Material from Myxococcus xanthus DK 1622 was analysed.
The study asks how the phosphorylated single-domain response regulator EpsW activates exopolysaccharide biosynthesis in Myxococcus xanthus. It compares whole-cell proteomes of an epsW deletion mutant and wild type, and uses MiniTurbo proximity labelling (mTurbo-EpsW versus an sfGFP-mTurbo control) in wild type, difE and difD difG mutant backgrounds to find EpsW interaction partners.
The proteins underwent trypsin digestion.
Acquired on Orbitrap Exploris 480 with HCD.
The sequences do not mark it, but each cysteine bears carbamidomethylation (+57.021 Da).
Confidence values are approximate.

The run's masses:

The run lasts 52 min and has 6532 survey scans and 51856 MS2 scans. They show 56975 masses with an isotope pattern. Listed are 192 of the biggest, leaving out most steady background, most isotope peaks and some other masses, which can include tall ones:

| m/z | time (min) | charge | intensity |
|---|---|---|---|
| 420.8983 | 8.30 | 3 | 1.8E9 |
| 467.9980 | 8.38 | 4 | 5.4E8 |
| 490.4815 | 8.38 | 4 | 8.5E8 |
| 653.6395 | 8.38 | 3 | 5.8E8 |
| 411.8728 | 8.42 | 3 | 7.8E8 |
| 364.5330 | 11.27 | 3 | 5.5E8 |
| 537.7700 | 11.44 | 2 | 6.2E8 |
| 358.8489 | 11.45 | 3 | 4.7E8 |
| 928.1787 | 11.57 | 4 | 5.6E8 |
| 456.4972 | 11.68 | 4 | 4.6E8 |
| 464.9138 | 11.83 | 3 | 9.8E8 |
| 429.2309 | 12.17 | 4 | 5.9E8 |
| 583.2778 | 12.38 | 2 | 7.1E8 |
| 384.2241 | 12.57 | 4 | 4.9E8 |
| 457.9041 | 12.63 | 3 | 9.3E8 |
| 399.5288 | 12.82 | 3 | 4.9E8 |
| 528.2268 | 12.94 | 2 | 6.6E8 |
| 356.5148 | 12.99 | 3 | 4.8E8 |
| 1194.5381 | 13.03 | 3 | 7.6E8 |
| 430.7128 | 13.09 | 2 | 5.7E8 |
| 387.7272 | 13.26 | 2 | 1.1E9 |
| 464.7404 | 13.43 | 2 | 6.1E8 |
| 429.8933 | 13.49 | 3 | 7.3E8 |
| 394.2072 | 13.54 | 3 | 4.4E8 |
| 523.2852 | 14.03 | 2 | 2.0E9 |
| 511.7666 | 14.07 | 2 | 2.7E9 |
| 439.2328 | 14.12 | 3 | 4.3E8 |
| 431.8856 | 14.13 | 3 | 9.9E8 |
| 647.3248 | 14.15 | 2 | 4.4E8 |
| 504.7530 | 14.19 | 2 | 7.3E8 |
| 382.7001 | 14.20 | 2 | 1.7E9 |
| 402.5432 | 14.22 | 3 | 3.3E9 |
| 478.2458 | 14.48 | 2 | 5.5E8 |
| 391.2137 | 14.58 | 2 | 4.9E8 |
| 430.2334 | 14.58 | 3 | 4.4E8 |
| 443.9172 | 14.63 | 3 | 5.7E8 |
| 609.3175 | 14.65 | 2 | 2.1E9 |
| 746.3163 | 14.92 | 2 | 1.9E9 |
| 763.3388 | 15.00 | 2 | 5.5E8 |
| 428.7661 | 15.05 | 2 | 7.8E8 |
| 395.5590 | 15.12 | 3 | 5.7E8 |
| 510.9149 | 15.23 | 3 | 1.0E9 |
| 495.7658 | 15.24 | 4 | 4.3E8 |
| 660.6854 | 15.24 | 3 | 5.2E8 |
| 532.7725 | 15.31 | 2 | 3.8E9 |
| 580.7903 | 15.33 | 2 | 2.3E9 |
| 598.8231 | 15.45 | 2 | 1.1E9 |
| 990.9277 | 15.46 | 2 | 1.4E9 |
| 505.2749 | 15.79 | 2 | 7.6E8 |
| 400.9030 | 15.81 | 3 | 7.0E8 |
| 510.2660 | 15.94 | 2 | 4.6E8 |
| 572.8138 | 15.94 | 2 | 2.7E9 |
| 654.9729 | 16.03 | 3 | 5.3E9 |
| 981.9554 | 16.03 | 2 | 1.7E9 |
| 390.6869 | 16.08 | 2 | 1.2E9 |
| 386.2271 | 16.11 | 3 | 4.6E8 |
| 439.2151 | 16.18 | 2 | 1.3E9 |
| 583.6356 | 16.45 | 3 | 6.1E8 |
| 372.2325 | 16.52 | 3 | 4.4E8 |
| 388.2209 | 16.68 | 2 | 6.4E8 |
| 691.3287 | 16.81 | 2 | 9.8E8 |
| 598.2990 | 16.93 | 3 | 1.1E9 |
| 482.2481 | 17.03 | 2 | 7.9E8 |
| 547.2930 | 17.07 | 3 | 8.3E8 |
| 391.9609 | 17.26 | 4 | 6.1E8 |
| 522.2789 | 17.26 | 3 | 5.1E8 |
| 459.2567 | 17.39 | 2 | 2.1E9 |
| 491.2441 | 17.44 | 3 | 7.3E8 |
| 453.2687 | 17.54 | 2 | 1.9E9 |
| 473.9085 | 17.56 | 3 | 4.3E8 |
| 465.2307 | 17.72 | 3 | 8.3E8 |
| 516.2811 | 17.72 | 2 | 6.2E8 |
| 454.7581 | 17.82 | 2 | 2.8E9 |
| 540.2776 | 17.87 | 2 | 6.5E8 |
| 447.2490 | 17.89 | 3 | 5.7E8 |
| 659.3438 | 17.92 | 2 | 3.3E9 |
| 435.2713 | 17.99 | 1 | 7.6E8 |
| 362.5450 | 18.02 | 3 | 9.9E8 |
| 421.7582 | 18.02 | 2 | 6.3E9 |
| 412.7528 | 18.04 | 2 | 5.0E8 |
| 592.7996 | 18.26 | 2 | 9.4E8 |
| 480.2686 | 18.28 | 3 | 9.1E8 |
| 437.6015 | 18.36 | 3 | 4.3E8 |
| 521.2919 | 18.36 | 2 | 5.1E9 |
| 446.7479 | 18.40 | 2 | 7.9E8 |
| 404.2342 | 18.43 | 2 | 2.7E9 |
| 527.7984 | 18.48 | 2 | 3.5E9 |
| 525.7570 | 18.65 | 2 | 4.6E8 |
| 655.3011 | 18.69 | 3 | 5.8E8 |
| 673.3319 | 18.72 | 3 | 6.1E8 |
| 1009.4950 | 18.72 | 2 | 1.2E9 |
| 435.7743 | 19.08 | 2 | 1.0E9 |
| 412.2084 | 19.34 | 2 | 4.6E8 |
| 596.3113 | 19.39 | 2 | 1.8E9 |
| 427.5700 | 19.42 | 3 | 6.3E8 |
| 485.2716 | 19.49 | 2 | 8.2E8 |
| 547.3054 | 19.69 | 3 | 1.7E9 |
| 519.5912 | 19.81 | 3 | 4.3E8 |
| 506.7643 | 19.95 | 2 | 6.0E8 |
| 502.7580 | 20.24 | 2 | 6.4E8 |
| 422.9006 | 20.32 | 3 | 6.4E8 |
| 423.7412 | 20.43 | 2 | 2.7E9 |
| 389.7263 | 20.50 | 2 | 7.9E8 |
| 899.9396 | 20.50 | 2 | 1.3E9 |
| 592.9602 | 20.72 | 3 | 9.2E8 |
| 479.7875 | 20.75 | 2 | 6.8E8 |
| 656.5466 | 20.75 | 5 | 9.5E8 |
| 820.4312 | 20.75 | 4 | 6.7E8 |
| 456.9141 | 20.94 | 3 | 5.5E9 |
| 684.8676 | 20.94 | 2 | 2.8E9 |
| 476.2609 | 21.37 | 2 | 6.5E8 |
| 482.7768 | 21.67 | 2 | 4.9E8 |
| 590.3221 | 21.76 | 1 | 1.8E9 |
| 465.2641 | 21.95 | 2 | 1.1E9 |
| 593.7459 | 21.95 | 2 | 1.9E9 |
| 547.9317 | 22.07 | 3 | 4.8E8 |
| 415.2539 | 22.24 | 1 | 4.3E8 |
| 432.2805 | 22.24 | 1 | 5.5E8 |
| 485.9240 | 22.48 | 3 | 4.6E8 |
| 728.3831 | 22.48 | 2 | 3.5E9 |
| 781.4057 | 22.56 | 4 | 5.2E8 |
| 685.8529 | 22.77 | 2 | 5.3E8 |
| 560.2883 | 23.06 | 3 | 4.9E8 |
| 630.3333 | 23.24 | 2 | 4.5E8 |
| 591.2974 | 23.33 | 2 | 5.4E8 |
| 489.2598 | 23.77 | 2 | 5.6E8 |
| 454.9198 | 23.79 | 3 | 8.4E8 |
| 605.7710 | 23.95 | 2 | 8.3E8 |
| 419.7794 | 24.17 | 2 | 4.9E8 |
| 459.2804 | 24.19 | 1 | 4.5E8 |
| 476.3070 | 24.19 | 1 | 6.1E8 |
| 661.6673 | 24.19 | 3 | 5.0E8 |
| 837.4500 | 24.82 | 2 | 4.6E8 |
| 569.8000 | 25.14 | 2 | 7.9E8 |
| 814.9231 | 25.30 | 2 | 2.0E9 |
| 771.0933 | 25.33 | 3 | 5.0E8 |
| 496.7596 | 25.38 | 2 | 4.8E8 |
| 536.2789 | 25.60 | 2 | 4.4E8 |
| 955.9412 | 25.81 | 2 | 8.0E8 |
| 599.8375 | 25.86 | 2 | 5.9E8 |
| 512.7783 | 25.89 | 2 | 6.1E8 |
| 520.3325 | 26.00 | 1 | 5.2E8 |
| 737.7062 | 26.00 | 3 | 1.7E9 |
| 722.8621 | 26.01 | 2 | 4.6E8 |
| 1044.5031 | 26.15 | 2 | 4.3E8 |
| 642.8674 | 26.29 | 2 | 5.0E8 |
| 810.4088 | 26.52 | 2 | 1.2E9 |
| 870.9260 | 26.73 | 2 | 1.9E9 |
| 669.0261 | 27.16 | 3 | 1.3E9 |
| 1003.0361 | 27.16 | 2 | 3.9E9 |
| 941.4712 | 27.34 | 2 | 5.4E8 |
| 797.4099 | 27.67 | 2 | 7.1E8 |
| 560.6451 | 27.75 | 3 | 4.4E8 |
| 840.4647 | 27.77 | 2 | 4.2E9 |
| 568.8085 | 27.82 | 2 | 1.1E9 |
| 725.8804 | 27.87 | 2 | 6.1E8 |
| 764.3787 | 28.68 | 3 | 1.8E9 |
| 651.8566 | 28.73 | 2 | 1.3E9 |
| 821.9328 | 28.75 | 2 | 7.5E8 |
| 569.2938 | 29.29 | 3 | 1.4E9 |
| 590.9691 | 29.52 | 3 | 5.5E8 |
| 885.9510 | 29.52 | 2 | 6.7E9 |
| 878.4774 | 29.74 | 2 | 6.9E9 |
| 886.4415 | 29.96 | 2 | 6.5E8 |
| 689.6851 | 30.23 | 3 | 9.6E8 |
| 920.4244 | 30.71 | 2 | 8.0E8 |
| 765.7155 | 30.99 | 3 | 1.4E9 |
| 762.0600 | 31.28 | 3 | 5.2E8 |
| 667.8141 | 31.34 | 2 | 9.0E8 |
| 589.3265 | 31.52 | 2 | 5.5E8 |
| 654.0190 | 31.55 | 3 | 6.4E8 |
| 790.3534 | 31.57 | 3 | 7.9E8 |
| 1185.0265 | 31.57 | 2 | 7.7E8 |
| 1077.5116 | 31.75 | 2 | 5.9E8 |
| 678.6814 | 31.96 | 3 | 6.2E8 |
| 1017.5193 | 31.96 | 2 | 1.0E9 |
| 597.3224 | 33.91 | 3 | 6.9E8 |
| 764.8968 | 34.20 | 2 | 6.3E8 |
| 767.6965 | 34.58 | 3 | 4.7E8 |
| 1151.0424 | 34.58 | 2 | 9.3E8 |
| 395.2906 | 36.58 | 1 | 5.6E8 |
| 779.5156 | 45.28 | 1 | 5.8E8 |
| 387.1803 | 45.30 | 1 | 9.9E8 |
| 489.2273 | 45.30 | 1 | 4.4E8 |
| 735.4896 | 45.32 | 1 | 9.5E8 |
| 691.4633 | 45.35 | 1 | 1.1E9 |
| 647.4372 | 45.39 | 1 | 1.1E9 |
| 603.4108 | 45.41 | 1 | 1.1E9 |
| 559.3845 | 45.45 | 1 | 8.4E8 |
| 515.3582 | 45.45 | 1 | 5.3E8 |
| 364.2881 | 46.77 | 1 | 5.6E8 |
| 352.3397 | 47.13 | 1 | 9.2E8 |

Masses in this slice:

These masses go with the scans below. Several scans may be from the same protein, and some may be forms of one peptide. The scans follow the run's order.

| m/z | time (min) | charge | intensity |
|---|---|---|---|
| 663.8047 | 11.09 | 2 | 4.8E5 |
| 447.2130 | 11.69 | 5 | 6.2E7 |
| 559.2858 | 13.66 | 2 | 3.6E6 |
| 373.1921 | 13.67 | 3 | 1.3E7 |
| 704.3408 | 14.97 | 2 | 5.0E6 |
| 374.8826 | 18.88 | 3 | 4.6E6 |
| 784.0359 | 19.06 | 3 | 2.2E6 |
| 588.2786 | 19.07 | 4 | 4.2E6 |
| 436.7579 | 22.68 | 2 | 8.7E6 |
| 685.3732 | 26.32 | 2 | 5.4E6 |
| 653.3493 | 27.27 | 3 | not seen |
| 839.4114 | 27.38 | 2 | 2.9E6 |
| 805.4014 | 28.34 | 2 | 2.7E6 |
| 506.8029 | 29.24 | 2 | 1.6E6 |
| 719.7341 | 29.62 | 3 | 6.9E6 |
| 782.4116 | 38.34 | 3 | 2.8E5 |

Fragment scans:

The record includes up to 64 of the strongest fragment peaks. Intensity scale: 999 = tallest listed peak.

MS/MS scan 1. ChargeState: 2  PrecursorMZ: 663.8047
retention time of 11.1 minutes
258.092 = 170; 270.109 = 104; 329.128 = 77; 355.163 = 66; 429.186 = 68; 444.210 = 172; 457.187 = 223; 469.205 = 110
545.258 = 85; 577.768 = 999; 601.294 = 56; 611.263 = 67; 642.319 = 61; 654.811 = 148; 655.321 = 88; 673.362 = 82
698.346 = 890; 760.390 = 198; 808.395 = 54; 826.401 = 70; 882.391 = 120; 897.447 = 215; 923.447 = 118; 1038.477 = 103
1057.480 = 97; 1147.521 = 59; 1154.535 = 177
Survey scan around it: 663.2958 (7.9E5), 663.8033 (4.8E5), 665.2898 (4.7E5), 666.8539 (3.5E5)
Candidate peptides:
- ATPCAQPPEEAR, 0.90
Matched peaks: y5+ at 601.294, y6+ +P at 698.346, y7+ +Q at 826.401, y8+ +A at 897.447, y9+ +C at 1057.480, y10+ +P at 1154.535, y10++ at 577.768, y7-H2O+ at 808.395, b6-H2O+ at 611.263, p-H2O++ at 654.811, internal-PC at 258.092, internal-PCA at 329.128, internal-PCAQ at 457.187

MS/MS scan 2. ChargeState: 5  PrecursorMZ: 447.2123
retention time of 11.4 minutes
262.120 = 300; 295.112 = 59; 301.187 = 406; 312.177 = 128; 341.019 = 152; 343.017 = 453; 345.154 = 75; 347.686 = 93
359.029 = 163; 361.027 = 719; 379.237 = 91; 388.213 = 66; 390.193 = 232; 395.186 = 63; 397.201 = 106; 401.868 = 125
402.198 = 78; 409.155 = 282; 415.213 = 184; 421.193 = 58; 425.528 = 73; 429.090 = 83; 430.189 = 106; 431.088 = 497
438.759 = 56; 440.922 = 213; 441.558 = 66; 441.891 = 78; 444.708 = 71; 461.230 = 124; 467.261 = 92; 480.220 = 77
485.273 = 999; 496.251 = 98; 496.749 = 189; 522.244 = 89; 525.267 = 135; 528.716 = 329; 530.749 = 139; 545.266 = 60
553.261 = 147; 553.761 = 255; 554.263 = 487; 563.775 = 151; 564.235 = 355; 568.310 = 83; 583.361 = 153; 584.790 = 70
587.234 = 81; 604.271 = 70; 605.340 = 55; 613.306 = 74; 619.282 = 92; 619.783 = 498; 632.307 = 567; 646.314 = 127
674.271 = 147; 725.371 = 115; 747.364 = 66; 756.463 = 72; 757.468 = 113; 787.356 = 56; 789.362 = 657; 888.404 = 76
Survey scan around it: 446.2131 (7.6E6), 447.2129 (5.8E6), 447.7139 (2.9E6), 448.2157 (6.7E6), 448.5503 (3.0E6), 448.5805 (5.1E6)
Candidate peptides:
- HAAHQHGSDDALAGAGTLTHGAH, 0.90
Matched peaks: y4+ at 421.193, y5+ +T at 522.244, y8++ +GTL at 397.201, y10++ +GA at 461.230, y11++ +A at 496.749, y14++ +DAL at 646.314, y16++ +SD at 747.364, b5+ at 545.266, b10++ at 528.716, b11++ +A at 564.235
Likely co-fragmented peptide: M(+15.99)MTATLSCDHR (3+), giving y2+ at 312.177, y4+ at 587.234, y5+ at 674.271, y6+ at 787.356, y7+ at 888.404

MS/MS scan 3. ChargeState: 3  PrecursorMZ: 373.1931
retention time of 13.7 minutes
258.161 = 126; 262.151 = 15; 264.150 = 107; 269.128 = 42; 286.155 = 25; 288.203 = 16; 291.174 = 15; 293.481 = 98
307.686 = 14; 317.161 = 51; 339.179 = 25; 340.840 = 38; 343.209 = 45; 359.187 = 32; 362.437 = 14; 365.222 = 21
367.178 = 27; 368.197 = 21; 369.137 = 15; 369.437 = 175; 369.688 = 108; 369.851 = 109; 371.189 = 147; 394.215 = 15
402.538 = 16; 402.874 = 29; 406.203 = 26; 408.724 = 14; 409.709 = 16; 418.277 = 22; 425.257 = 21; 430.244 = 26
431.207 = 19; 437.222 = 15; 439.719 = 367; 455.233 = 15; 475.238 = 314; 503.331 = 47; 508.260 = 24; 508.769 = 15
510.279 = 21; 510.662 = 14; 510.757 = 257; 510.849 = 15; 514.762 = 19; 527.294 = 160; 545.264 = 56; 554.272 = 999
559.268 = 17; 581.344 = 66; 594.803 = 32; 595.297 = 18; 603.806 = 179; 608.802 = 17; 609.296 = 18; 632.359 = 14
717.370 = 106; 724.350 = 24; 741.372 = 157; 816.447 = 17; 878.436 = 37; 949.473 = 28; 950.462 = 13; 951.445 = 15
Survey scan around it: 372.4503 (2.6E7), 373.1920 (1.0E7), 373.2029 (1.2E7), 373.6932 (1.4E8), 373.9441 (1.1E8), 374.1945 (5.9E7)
Candidate peptides:
- AETVYEHLR, 0.90
Matched peaks: y2+ +LR at 288.203, y3+ +H at 425.257, y5+ +YE at 717.370, y5++ at 359.187, y6+ +V at 816.447, y6++ at 408.724, y8-H2O++ at 514.762

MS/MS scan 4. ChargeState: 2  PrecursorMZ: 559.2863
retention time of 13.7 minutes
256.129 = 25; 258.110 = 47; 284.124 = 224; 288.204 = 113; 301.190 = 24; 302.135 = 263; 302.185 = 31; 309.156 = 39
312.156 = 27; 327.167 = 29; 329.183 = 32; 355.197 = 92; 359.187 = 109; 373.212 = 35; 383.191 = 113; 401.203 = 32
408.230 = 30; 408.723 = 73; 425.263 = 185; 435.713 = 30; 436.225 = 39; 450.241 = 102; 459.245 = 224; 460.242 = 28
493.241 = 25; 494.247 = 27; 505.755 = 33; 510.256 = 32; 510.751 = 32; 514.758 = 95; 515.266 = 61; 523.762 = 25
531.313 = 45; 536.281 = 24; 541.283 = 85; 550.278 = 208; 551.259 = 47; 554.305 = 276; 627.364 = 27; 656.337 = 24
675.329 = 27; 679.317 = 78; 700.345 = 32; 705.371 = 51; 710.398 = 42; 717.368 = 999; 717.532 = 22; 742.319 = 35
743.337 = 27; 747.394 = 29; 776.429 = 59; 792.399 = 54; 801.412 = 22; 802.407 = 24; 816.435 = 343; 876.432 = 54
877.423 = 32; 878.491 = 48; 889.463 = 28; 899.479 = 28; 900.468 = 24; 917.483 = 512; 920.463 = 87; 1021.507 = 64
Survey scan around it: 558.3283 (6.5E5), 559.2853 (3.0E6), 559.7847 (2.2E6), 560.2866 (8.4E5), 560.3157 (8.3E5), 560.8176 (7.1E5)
Same neutral mass as scan 3, in a different charge state and at about the same time. Recurring here: that scan's y2+, y3+, y5+, y5++, y6+ and y6++.
Candidate peptides:
- AETVYEHLR, 0.99
Matched peaks: y2+ +LR at 288.204, y3+ +H at 425.263, y4+ +E at 554.305, y5+ +Y at 717.368, y5++ at 359.187, y6+ +V at 816.435, y6++ at 408.723, y7+ +T at 917.483, y7++ at 459.245, y8++ +E at 523.762, b3+ +AET at 302.135, b4+ +V at 401.203, y3-NH3+ at 408.230, y5-NH3+ at 700.345, y7-H2O+ at 899.479, y7-NH3+ at 900.468, y7-H2O++ at 450.241, y8-H2O++ at 514.758, b3-H2O+ at 284.124, b4-H2O+ at 383.191, p-H2O++ at 550.278

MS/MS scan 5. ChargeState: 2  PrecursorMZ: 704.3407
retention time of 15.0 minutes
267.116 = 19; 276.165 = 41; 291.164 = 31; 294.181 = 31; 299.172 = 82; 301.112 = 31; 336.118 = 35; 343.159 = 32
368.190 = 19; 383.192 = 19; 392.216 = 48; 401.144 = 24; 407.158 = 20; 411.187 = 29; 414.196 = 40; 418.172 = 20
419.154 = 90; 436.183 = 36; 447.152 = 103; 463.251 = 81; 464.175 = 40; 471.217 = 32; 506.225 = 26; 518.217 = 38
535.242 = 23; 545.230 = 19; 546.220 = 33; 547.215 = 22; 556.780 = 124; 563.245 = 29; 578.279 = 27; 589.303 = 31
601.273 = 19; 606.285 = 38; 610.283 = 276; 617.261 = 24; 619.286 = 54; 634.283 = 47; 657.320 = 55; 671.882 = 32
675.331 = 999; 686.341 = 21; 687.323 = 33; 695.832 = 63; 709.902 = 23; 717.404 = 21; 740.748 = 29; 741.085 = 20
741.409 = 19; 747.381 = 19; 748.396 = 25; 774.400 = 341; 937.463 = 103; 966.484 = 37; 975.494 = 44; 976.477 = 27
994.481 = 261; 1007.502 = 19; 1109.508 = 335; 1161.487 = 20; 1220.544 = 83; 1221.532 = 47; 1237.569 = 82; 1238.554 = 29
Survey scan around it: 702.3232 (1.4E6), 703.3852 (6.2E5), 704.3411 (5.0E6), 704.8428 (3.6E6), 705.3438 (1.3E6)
Candidate peptides:
- AVQDGYVPDATGSK, 0.99
Matched peaks: y3+ +GSK at 291.164, y4+ +T at 392.216, y5+ +A at 463.251, y6+ +D at 578.279, y7+ +P at 675.331, y8+ +V at 774.400, y9+ +Y at 937.463, y10+ +G at 994.481, y11+ +D at 1109.508, y12+ +Q at 1237.569, y12++ at 619.286, b3+ +AVQ at 299.172, b4+ +D at 414.196, b5+ +G at 471.217, b6+ +Y at 634.283, y7-H2O+ at 657.320, y10-H2O+ at 976.477, y12-NH3+ at 1220.544, y12-H2O++ at 610.283, b6-NH3+ at 617.261, a6+ at 606.285, p-NH3++ at 695.832, internal-QDG at 301.112, internal-DGY at 336.118, internal-VQD at 343.159, internal-VPDA at 383.192, internal-QDGY at 464.175

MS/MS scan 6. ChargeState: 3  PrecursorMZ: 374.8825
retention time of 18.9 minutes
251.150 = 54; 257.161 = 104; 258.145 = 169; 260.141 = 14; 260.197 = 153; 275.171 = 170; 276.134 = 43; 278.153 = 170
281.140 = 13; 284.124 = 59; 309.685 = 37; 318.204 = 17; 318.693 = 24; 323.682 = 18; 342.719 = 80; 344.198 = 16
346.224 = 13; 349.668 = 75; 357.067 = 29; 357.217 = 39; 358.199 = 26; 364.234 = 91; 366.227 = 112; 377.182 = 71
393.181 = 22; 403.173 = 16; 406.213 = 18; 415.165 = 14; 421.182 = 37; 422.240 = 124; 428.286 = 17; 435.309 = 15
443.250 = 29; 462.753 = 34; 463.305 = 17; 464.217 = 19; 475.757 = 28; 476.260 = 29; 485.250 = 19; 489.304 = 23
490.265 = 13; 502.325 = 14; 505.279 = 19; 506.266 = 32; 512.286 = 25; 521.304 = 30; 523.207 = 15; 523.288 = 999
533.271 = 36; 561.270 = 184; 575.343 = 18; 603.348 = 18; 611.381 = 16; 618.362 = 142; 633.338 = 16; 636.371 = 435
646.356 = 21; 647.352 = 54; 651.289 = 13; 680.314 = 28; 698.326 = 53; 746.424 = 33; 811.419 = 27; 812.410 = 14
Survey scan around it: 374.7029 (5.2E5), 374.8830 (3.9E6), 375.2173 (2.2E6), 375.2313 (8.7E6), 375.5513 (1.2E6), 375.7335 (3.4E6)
Candidate peptides:
- VVLLHPADMK, 0.99
Matched peaks: y2+ +MK at 278.153, y3+ +D at 393.181, y4+ +A at 464.217, y5+ +P at 561.270, y5++ at 281.140, y6+ +H at 698.326, y6++ at 349.668, y7+ +L at 811.419, y7++ at 406.213, y8++ +L at 462.753, y9++ +V at 512.286, y2-H2O+ at 260.141, y6-H2O+ at 680.314

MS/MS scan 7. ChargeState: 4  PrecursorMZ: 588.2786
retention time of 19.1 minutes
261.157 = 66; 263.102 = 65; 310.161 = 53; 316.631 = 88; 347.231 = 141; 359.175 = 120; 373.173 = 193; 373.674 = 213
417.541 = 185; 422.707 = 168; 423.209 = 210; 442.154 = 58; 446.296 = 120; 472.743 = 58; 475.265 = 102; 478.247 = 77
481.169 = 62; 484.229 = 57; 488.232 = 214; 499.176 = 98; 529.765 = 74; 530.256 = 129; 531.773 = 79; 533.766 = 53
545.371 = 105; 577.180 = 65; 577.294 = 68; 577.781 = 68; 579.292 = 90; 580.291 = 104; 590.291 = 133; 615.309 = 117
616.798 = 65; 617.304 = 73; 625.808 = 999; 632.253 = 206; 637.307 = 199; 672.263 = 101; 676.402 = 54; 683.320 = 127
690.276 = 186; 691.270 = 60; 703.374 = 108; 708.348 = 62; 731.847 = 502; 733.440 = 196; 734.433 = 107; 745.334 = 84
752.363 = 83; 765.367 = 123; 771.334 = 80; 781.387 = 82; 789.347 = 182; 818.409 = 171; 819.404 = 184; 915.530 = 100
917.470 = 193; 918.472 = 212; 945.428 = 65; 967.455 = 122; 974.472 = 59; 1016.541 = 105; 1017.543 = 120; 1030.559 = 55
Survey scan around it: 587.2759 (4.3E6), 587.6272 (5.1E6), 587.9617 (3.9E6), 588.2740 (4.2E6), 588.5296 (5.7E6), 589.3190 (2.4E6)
Candidate peptides:
- TEACDLVVPDPSVSQHHATMR, 0.99
Matched peaks: y4+ at 478.247, y5+ +H at 615.309, y6+ +H at 752.363, y8+ +SQ at 967.455, y8++ at 484.229, y9++ +V at 533.766, y11++ +PS at 625.808, y11+++ at 417.541, y12++ +D at 683.320, y13++ +P at 731.847, y13+++ at 488.232, y14++ +V at 781.387, b6+ at 690.276, b7+ +V at 789.347, y11-H2O++ at 616.798, b6-H2O+ at 672.263, b7-H2O+ at 771.334, y11-H2O++ 13C at 617.304

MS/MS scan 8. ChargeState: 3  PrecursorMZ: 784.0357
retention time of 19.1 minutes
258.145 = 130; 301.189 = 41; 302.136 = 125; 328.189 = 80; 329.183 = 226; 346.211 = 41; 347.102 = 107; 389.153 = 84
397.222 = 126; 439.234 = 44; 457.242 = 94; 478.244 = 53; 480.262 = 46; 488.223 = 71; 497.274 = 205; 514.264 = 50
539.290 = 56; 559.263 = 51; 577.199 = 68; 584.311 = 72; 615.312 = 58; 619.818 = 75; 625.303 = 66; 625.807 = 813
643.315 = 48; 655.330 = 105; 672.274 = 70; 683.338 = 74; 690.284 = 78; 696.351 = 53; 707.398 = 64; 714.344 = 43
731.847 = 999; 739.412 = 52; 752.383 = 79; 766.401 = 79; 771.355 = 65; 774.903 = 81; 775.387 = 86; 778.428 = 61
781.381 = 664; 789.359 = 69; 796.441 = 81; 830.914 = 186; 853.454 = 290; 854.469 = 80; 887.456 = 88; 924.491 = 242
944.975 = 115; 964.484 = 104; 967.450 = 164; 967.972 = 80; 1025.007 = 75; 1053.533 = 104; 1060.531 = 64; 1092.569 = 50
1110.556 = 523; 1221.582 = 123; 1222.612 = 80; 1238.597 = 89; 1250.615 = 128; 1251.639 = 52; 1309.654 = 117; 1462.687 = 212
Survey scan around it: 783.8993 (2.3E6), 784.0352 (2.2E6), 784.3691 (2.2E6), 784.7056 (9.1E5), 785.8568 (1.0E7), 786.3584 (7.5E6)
The same neutral mass as scan 7, in a different charge state and at about the same time. Recurring here: that scan's b6+, b7+, y4+, y5+, y8+, y11++, y13++ and y14++.
Candidate peptides:
- TEACDLVVPDPSVSQHHATMR, 0.99
Matched peaks: y4+ at 478.244, y5+ +H at 615.312, y8+ +SQH at 967.450, y11+ +PSV at 1250.615, y11++ at 625.807, y13+ +PD at 1462.687, y13++ at 731.847, y14++ +V at 781.381, y15++ +V at 830.914, y16++ +L at 887.456, y17++ +D at 944.975, b3+ +TEA at 302.136, b5+ +CD at 577.199, b6+ +L at 690.284, b7+ +V at 789.359, b6-H2O+ at 672.274, internal-DLV at 328.189, internal-ACD at 347.102

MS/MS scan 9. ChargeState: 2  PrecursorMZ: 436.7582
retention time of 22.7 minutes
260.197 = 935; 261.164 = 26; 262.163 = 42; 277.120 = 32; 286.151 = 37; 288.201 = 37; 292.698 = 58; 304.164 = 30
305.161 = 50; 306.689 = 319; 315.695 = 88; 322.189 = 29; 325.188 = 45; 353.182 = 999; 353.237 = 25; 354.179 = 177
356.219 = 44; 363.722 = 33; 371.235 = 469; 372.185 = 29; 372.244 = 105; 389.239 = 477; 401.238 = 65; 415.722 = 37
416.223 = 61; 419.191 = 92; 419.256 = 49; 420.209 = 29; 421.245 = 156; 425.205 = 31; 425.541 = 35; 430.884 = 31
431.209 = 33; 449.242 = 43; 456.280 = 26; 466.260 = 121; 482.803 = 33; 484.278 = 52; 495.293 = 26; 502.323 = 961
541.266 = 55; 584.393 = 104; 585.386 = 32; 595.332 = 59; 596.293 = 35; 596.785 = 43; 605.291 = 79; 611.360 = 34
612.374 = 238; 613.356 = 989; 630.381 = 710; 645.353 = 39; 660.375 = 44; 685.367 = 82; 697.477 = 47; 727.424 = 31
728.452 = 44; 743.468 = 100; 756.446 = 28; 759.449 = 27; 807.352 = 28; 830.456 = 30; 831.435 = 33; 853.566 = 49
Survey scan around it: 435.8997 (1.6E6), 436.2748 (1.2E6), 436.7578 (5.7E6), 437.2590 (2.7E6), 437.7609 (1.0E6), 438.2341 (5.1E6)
Candidate peptides:
- ELQLELK, 0.99
Matched peaks: y2+ +LK at 260.197, y3+ +E at 389.239, y4+ +L at 502.323, y5+ +Q at 630.381, y5++ at 315.695, y6+ +L at 743.468, b4+ at 484.278, y5-H2O+ at 612.374, y5-NH3+ at 613.356, y5-H2O++ at 306.689, y6-NH3++ at 363.722, b3-H2O+ at 353.182, b5-NH3+ at 596.293, a4+ at 456.280, internal-LEL at 356.219

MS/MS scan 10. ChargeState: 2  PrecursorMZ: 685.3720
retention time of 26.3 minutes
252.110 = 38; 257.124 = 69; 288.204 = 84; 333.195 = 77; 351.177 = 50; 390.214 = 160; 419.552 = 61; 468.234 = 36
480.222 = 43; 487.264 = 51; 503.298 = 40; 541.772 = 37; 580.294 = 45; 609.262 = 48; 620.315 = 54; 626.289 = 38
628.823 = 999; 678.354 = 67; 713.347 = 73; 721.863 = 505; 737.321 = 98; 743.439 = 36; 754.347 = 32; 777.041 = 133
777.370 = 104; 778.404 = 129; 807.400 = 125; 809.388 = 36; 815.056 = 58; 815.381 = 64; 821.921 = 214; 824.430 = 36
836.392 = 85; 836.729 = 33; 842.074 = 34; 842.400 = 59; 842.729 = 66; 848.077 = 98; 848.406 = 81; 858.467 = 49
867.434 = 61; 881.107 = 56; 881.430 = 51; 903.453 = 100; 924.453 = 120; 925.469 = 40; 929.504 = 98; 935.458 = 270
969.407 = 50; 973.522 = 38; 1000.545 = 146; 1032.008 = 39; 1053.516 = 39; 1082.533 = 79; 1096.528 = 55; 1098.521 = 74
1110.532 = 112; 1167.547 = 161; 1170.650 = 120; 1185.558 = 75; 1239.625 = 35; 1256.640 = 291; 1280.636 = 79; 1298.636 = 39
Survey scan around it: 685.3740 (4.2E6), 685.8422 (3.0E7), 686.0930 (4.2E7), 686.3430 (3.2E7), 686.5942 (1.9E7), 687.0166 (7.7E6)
Candidate peptides:
- AQGLAADQLVDLR, 0.90
Matched peaks: y2+ +LR at 288.204, y6+ at 743.439, y7+ +D at 858.467, y8+ +A at 929.504, y9+ +A at 1000.545, y11+ +GL at 1170.650, b3+ +AQG at 257.124, b11+ at 1082.533
Likely co-fragmented peptide: VVVNHEEQYSIWPADRENALGWK (4+), giving y3+ at 390.214, y4+ at 503.298, b6+ at 678.354, b7+ at 807.400, b8+ at 935.458, y8+ at 973.522, b9+ at 1098.521, b10+ at 1185.558, y11+ at 1256.640, b11+ at 1298.636

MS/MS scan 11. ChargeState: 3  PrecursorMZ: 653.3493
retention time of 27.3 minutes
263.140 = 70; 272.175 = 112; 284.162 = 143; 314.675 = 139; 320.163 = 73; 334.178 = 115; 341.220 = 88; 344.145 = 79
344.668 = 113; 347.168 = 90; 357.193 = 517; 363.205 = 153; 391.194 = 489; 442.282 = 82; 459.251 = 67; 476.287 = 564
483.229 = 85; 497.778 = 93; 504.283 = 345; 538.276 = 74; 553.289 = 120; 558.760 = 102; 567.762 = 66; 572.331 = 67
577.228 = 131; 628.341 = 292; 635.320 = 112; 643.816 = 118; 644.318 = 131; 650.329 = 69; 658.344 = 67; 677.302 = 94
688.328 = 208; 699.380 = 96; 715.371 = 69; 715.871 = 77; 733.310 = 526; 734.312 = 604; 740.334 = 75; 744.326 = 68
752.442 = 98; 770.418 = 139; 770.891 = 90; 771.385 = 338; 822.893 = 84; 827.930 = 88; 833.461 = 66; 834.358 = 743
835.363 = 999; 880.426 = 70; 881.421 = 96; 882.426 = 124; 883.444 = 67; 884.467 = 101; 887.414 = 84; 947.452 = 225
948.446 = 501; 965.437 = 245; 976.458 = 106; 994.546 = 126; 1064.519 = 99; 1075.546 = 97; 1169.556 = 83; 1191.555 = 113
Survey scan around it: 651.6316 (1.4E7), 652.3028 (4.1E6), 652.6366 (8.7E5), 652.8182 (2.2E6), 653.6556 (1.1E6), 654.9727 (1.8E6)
Candidate peptides:
- YEVGRLEEVLAAPEVQR, 0.90
Matched peaks: y5+ at 628.341, y5++ at 314.675, y6+ +A at 699.380, y7+ +A at 770.418, y15++ at 833.461, b9+ at 1075.546, b9++ at 538.276

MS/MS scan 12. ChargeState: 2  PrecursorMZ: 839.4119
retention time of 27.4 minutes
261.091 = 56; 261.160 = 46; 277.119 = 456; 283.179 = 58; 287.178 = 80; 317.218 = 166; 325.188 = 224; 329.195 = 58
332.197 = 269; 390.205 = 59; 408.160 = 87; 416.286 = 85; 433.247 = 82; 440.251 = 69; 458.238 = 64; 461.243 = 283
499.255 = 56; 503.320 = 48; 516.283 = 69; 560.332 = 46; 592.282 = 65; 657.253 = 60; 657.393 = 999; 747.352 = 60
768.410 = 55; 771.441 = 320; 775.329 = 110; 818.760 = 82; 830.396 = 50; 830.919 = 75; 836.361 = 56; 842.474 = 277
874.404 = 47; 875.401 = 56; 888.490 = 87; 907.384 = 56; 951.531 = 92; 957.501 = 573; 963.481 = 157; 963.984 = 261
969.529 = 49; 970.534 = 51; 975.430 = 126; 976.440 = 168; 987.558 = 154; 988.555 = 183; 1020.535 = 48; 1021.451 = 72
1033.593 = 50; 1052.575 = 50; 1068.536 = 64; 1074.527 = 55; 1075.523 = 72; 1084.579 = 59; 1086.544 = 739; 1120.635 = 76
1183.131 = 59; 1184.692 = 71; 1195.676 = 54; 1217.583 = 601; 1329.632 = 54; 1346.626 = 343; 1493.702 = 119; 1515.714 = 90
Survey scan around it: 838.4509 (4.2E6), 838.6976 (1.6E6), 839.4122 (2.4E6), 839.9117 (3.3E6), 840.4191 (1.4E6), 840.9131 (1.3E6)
Candidate peptides:
- ALFEMEDANPGSVVAK, 0.99
Matched peaks: y3+ +VAK at 317.218, y4+ +V at 416.286, y5+ +S at 503.320, y7+ +PG at 657.393, y8+ +N at 771.441, y9+ +A at 842.474, y10+ +D at 957.501, y11+ +E at 1086.544, y12+ +M at 1217.583, y13+ +E at 1346.626, y14+ +F at 1493.702, y14++ at 747.352, b3+ +ALF at 332.197, b4+ +E at 461.243, b5+ +M at 592.282, b7+ +ED at 836.361, b8+ +A at 907.384, y11-H2O+ at 1068.536, a4+ at 433.247, p-H2O++ at 830.396, internal-EM at 261.091, internal-LF at 261.160, internal-FE at 277.119, internal-LFE at 390.205, internal-FEM at 408.160, internal-PGSVV at 440.251

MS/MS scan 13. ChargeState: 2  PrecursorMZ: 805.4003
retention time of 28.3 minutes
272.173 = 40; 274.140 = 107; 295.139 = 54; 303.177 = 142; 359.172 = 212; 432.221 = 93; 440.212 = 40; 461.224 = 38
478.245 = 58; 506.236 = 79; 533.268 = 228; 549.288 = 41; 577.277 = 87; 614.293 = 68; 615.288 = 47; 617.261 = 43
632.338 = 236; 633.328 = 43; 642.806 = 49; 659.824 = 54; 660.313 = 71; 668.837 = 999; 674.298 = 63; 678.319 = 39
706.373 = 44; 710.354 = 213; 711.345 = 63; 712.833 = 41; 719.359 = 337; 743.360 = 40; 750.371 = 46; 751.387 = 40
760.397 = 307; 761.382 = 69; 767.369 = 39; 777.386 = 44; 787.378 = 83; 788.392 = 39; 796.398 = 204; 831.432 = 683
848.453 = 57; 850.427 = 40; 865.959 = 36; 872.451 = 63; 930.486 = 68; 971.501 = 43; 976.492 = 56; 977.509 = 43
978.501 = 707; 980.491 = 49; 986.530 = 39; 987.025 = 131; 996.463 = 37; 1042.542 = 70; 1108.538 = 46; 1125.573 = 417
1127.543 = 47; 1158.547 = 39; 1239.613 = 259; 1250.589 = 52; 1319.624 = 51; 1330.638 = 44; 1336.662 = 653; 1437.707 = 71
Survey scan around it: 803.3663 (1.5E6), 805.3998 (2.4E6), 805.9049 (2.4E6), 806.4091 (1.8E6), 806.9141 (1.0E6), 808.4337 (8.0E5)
Candidate peptides:
- TATPNFFAQVTEQR, 0.99
Matched peaks: y2+ +QR at 303.177, y3+ +E at 432.221, y4+ +T at 533.268, y5+ +V at 632.338, y6+ +Q at 760.397, y7+ +A at 831.432, y8+ +F at 978.501, y9+ +F at 1125.573, y10+ +N at 1239.613, y11+ +P at 1336.662, y11++ at 668.837, y12+ +T at 1437.707, y12++ at 719.359, b3+ +TAT at 274.140, y9-NH3+ at 1108.538, y12-H2O++ at 710.354, b6-H2O+ at 614.293, p-H2O++ at 796.398, internal-PNF at 359.172, internal-PNFFA at 577.277

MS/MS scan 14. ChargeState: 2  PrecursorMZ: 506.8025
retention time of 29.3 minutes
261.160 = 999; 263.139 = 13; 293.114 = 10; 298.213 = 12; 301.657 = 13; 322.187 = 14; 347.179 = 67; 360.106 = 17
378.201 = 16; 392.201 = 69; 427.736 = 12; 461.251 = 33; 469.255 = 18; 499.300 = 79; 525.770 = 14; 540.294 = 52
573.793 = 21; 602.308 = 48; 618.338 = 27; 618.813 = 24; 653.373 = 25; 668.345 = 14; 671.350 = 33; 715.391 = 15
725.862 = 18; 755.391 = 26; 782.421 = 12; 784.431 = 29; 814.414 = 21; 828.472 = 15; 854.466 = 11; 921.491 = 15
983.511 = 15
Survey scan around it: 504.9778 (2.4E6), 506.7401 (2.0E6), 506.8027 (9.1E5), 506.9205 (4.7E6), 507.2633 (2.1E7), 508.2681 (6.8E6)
Candidate peptides:
- ALILPCLGR, 0.90
Matched peaks: y5+ at 602.308, y5++ at 301.657, y6+ +L at 715.391, y7+ +I at 828.472, b3+ +ALI at 298.213

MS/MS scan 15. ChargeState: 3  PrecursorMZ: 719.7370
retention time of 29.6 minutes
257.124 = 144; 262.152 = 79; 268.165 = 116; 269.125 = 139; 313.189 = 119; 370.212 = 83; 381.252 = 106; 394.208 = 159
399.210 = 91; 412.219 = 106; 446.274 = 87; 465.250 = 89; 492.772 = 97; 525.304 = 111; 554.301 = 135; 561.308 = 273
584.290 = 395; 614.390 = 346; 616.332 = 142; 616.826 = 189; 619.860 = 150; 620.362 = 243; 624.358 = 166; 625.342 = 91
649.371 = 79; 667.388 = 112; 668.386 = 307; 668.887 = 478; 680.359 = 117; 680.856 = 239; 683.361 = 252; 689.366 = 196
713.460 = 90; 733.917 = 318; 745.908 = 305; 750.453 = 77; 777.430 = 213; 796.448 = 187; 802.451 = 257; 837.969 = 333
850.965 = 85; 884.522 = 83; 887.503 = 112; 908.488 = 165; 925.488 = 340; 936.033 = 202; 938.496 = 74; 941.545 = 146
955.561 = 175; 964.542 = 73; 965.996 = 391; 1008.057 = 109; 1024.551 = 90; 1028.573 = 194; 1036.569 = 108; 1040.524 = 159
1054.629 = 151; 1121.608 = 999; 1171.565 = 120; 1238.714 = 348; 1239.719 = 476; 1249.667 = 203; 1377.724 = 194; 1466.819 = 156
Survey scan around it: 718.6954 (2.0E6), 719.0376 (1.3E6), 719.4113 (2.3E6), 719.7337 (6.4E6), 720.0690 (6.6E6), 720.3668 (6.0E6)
Candidate peptides:
- AASGPVALIQQPVELVGQHSR, 0.90
Matched peaks: y2+ +SR at 262.152, y3+ +H at 399.210, y5+ +GQ at 584.290, y6+ +V at 683.361, y7+ +L at 796.448, y8+ +E at 925.488, y9+ +V at 1024.551, y10+ +P at 1121.608, y10++ at 561.308, y11+ +Q at 1249.667, y11++ at 625.342, y12+ +Q at 1377.724, y12++ at 689.366, y13++ +I at 745.908, y14++ +L at 802.451, y15++ +A at 837.969, y16++ +V at 887.503, y17++ +P at 936.033, y18++ +G at 964.542, y19++ +S at 1008.057, y11-H2O++ at 616.332, y11-NH3++ at 616.826, y12-H2O++ at 680.359, y12-NH3++ at 680.856, b4-H2O+ at 269.125, b6-H2O+ at 465.250, b8-H2O+ at 649.371, internal-QQ at 257.124, internal-PVA at 268.165, internal-IQQ at 370.212, internal-PVAL at 381.252

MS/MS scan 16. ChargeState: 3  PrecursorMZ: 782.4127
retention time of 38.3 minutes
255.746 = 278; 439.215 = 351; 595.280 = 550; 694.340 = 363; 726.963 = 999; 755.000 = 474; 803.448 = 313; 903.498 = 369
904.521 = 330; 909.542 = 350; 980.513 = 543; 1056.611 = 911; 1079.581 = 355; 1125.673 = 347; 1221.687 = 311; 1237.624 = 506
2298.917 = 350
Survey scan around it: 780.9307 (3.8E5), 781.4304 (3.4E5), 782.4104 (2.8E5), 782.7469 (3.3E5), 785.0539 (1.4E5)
Candidate peptides: unidentified

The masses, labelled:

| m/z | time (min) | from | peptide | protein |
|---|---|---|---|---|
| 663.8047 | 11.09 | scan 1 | ATPCAQPPEEAR | Oxidoreductase alpha (Molybdopterin) subunit (Q1D4A9) |
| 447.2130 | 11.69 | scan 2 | HAAHQHGSDDALAGAGTLTHGAH | Oxidoredutase membrane subunit, NrfD family (Q1CZF8) |
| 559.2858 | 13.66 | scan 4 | AETVYEHLR | FHA domain protein (Q1D5A5) |
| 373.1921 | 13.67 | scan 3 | AETVYEHLR | FHA domain protein (Q1D5A5) |
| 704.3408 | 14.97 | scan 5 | AVQDGYVPDATGSK | Pesticin C-terminal domain-containing protein (Q1D214) |
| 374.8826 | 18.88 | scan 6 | VVLLHPADMK | Oxidoreductase alpha (Molybdopterin) subunit (Q1D4A9) |
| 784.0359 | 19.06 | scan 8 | TEACDLVVPDPSVSQHHATMR | FHA domain protein (Q1D5A5) |
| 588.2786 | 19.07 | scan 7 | TEACDLVVPDPSVSQHHATMR | FHA domain protein (Q1D5A5) |
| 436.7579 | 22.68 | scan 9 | ELQLELK | Oxidoredutase membrane subunit, NrfD family (Q1CZF8) |
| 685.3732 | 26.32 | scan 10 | AQGLAADQLVDLR | Oxidoreductase alpha (Molybdopterin) subunit (Q1D4A9) |
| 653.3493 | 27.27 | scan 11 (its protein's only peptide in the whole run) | YEVGRLEEVLAAPEVQR | devS (rests on one peptide) |
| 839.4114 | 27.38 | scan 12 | ALFEMEDANPGSVVAK | Oxidoreductase alpha (Molybdopterin) subunit (Q1D4A9) |
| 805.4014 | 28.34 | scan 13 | TATPNFFAQVTEQR | Pesticin C-terminal domain-containing protein (Q1D214) |
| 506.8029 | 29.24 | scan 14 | ALILPCLGR | Oxidoreductase alpha (Molybdopterin) subunit (Q1D4A9) |
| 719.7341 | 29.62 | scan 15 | AASGPVALIQQPVELVGQHSR | FHA domain protein (Q1D5A5) |
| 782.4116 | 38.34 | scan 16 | no label | - |

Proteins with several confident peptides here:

- Scans 1, 6, 10, 12 and 14: 5 peptides of Oxidoreductase alpha (Molybdopterin) subunit (MXAN_4341, Q1D4A9). These scans cover residues 22-33, 324-339, 531-539 and 698-720 of its 792 residues.
- Scans 2 and 9: 2 peptides of Oxidoredutase membrane subunit, NrfD family (MXAN_6080, Q1CZF8). These scans cover residues 450-479 of its 479 residues.
- Scans 3, 4, 7, 8 and 15: 3 peptides of FHA domain protein (MXAN_3988, Q1D5A5). These scans cover residues 24-44, 92-112 and 164-172 of its 180 residues.
- Scans 5 and 13: 2 peptides of Pesticin C-terminal domain-containing protein (MXAN_5156, Q1D214). These scans cover residues 101-114 and 233-246 of its 280 residues.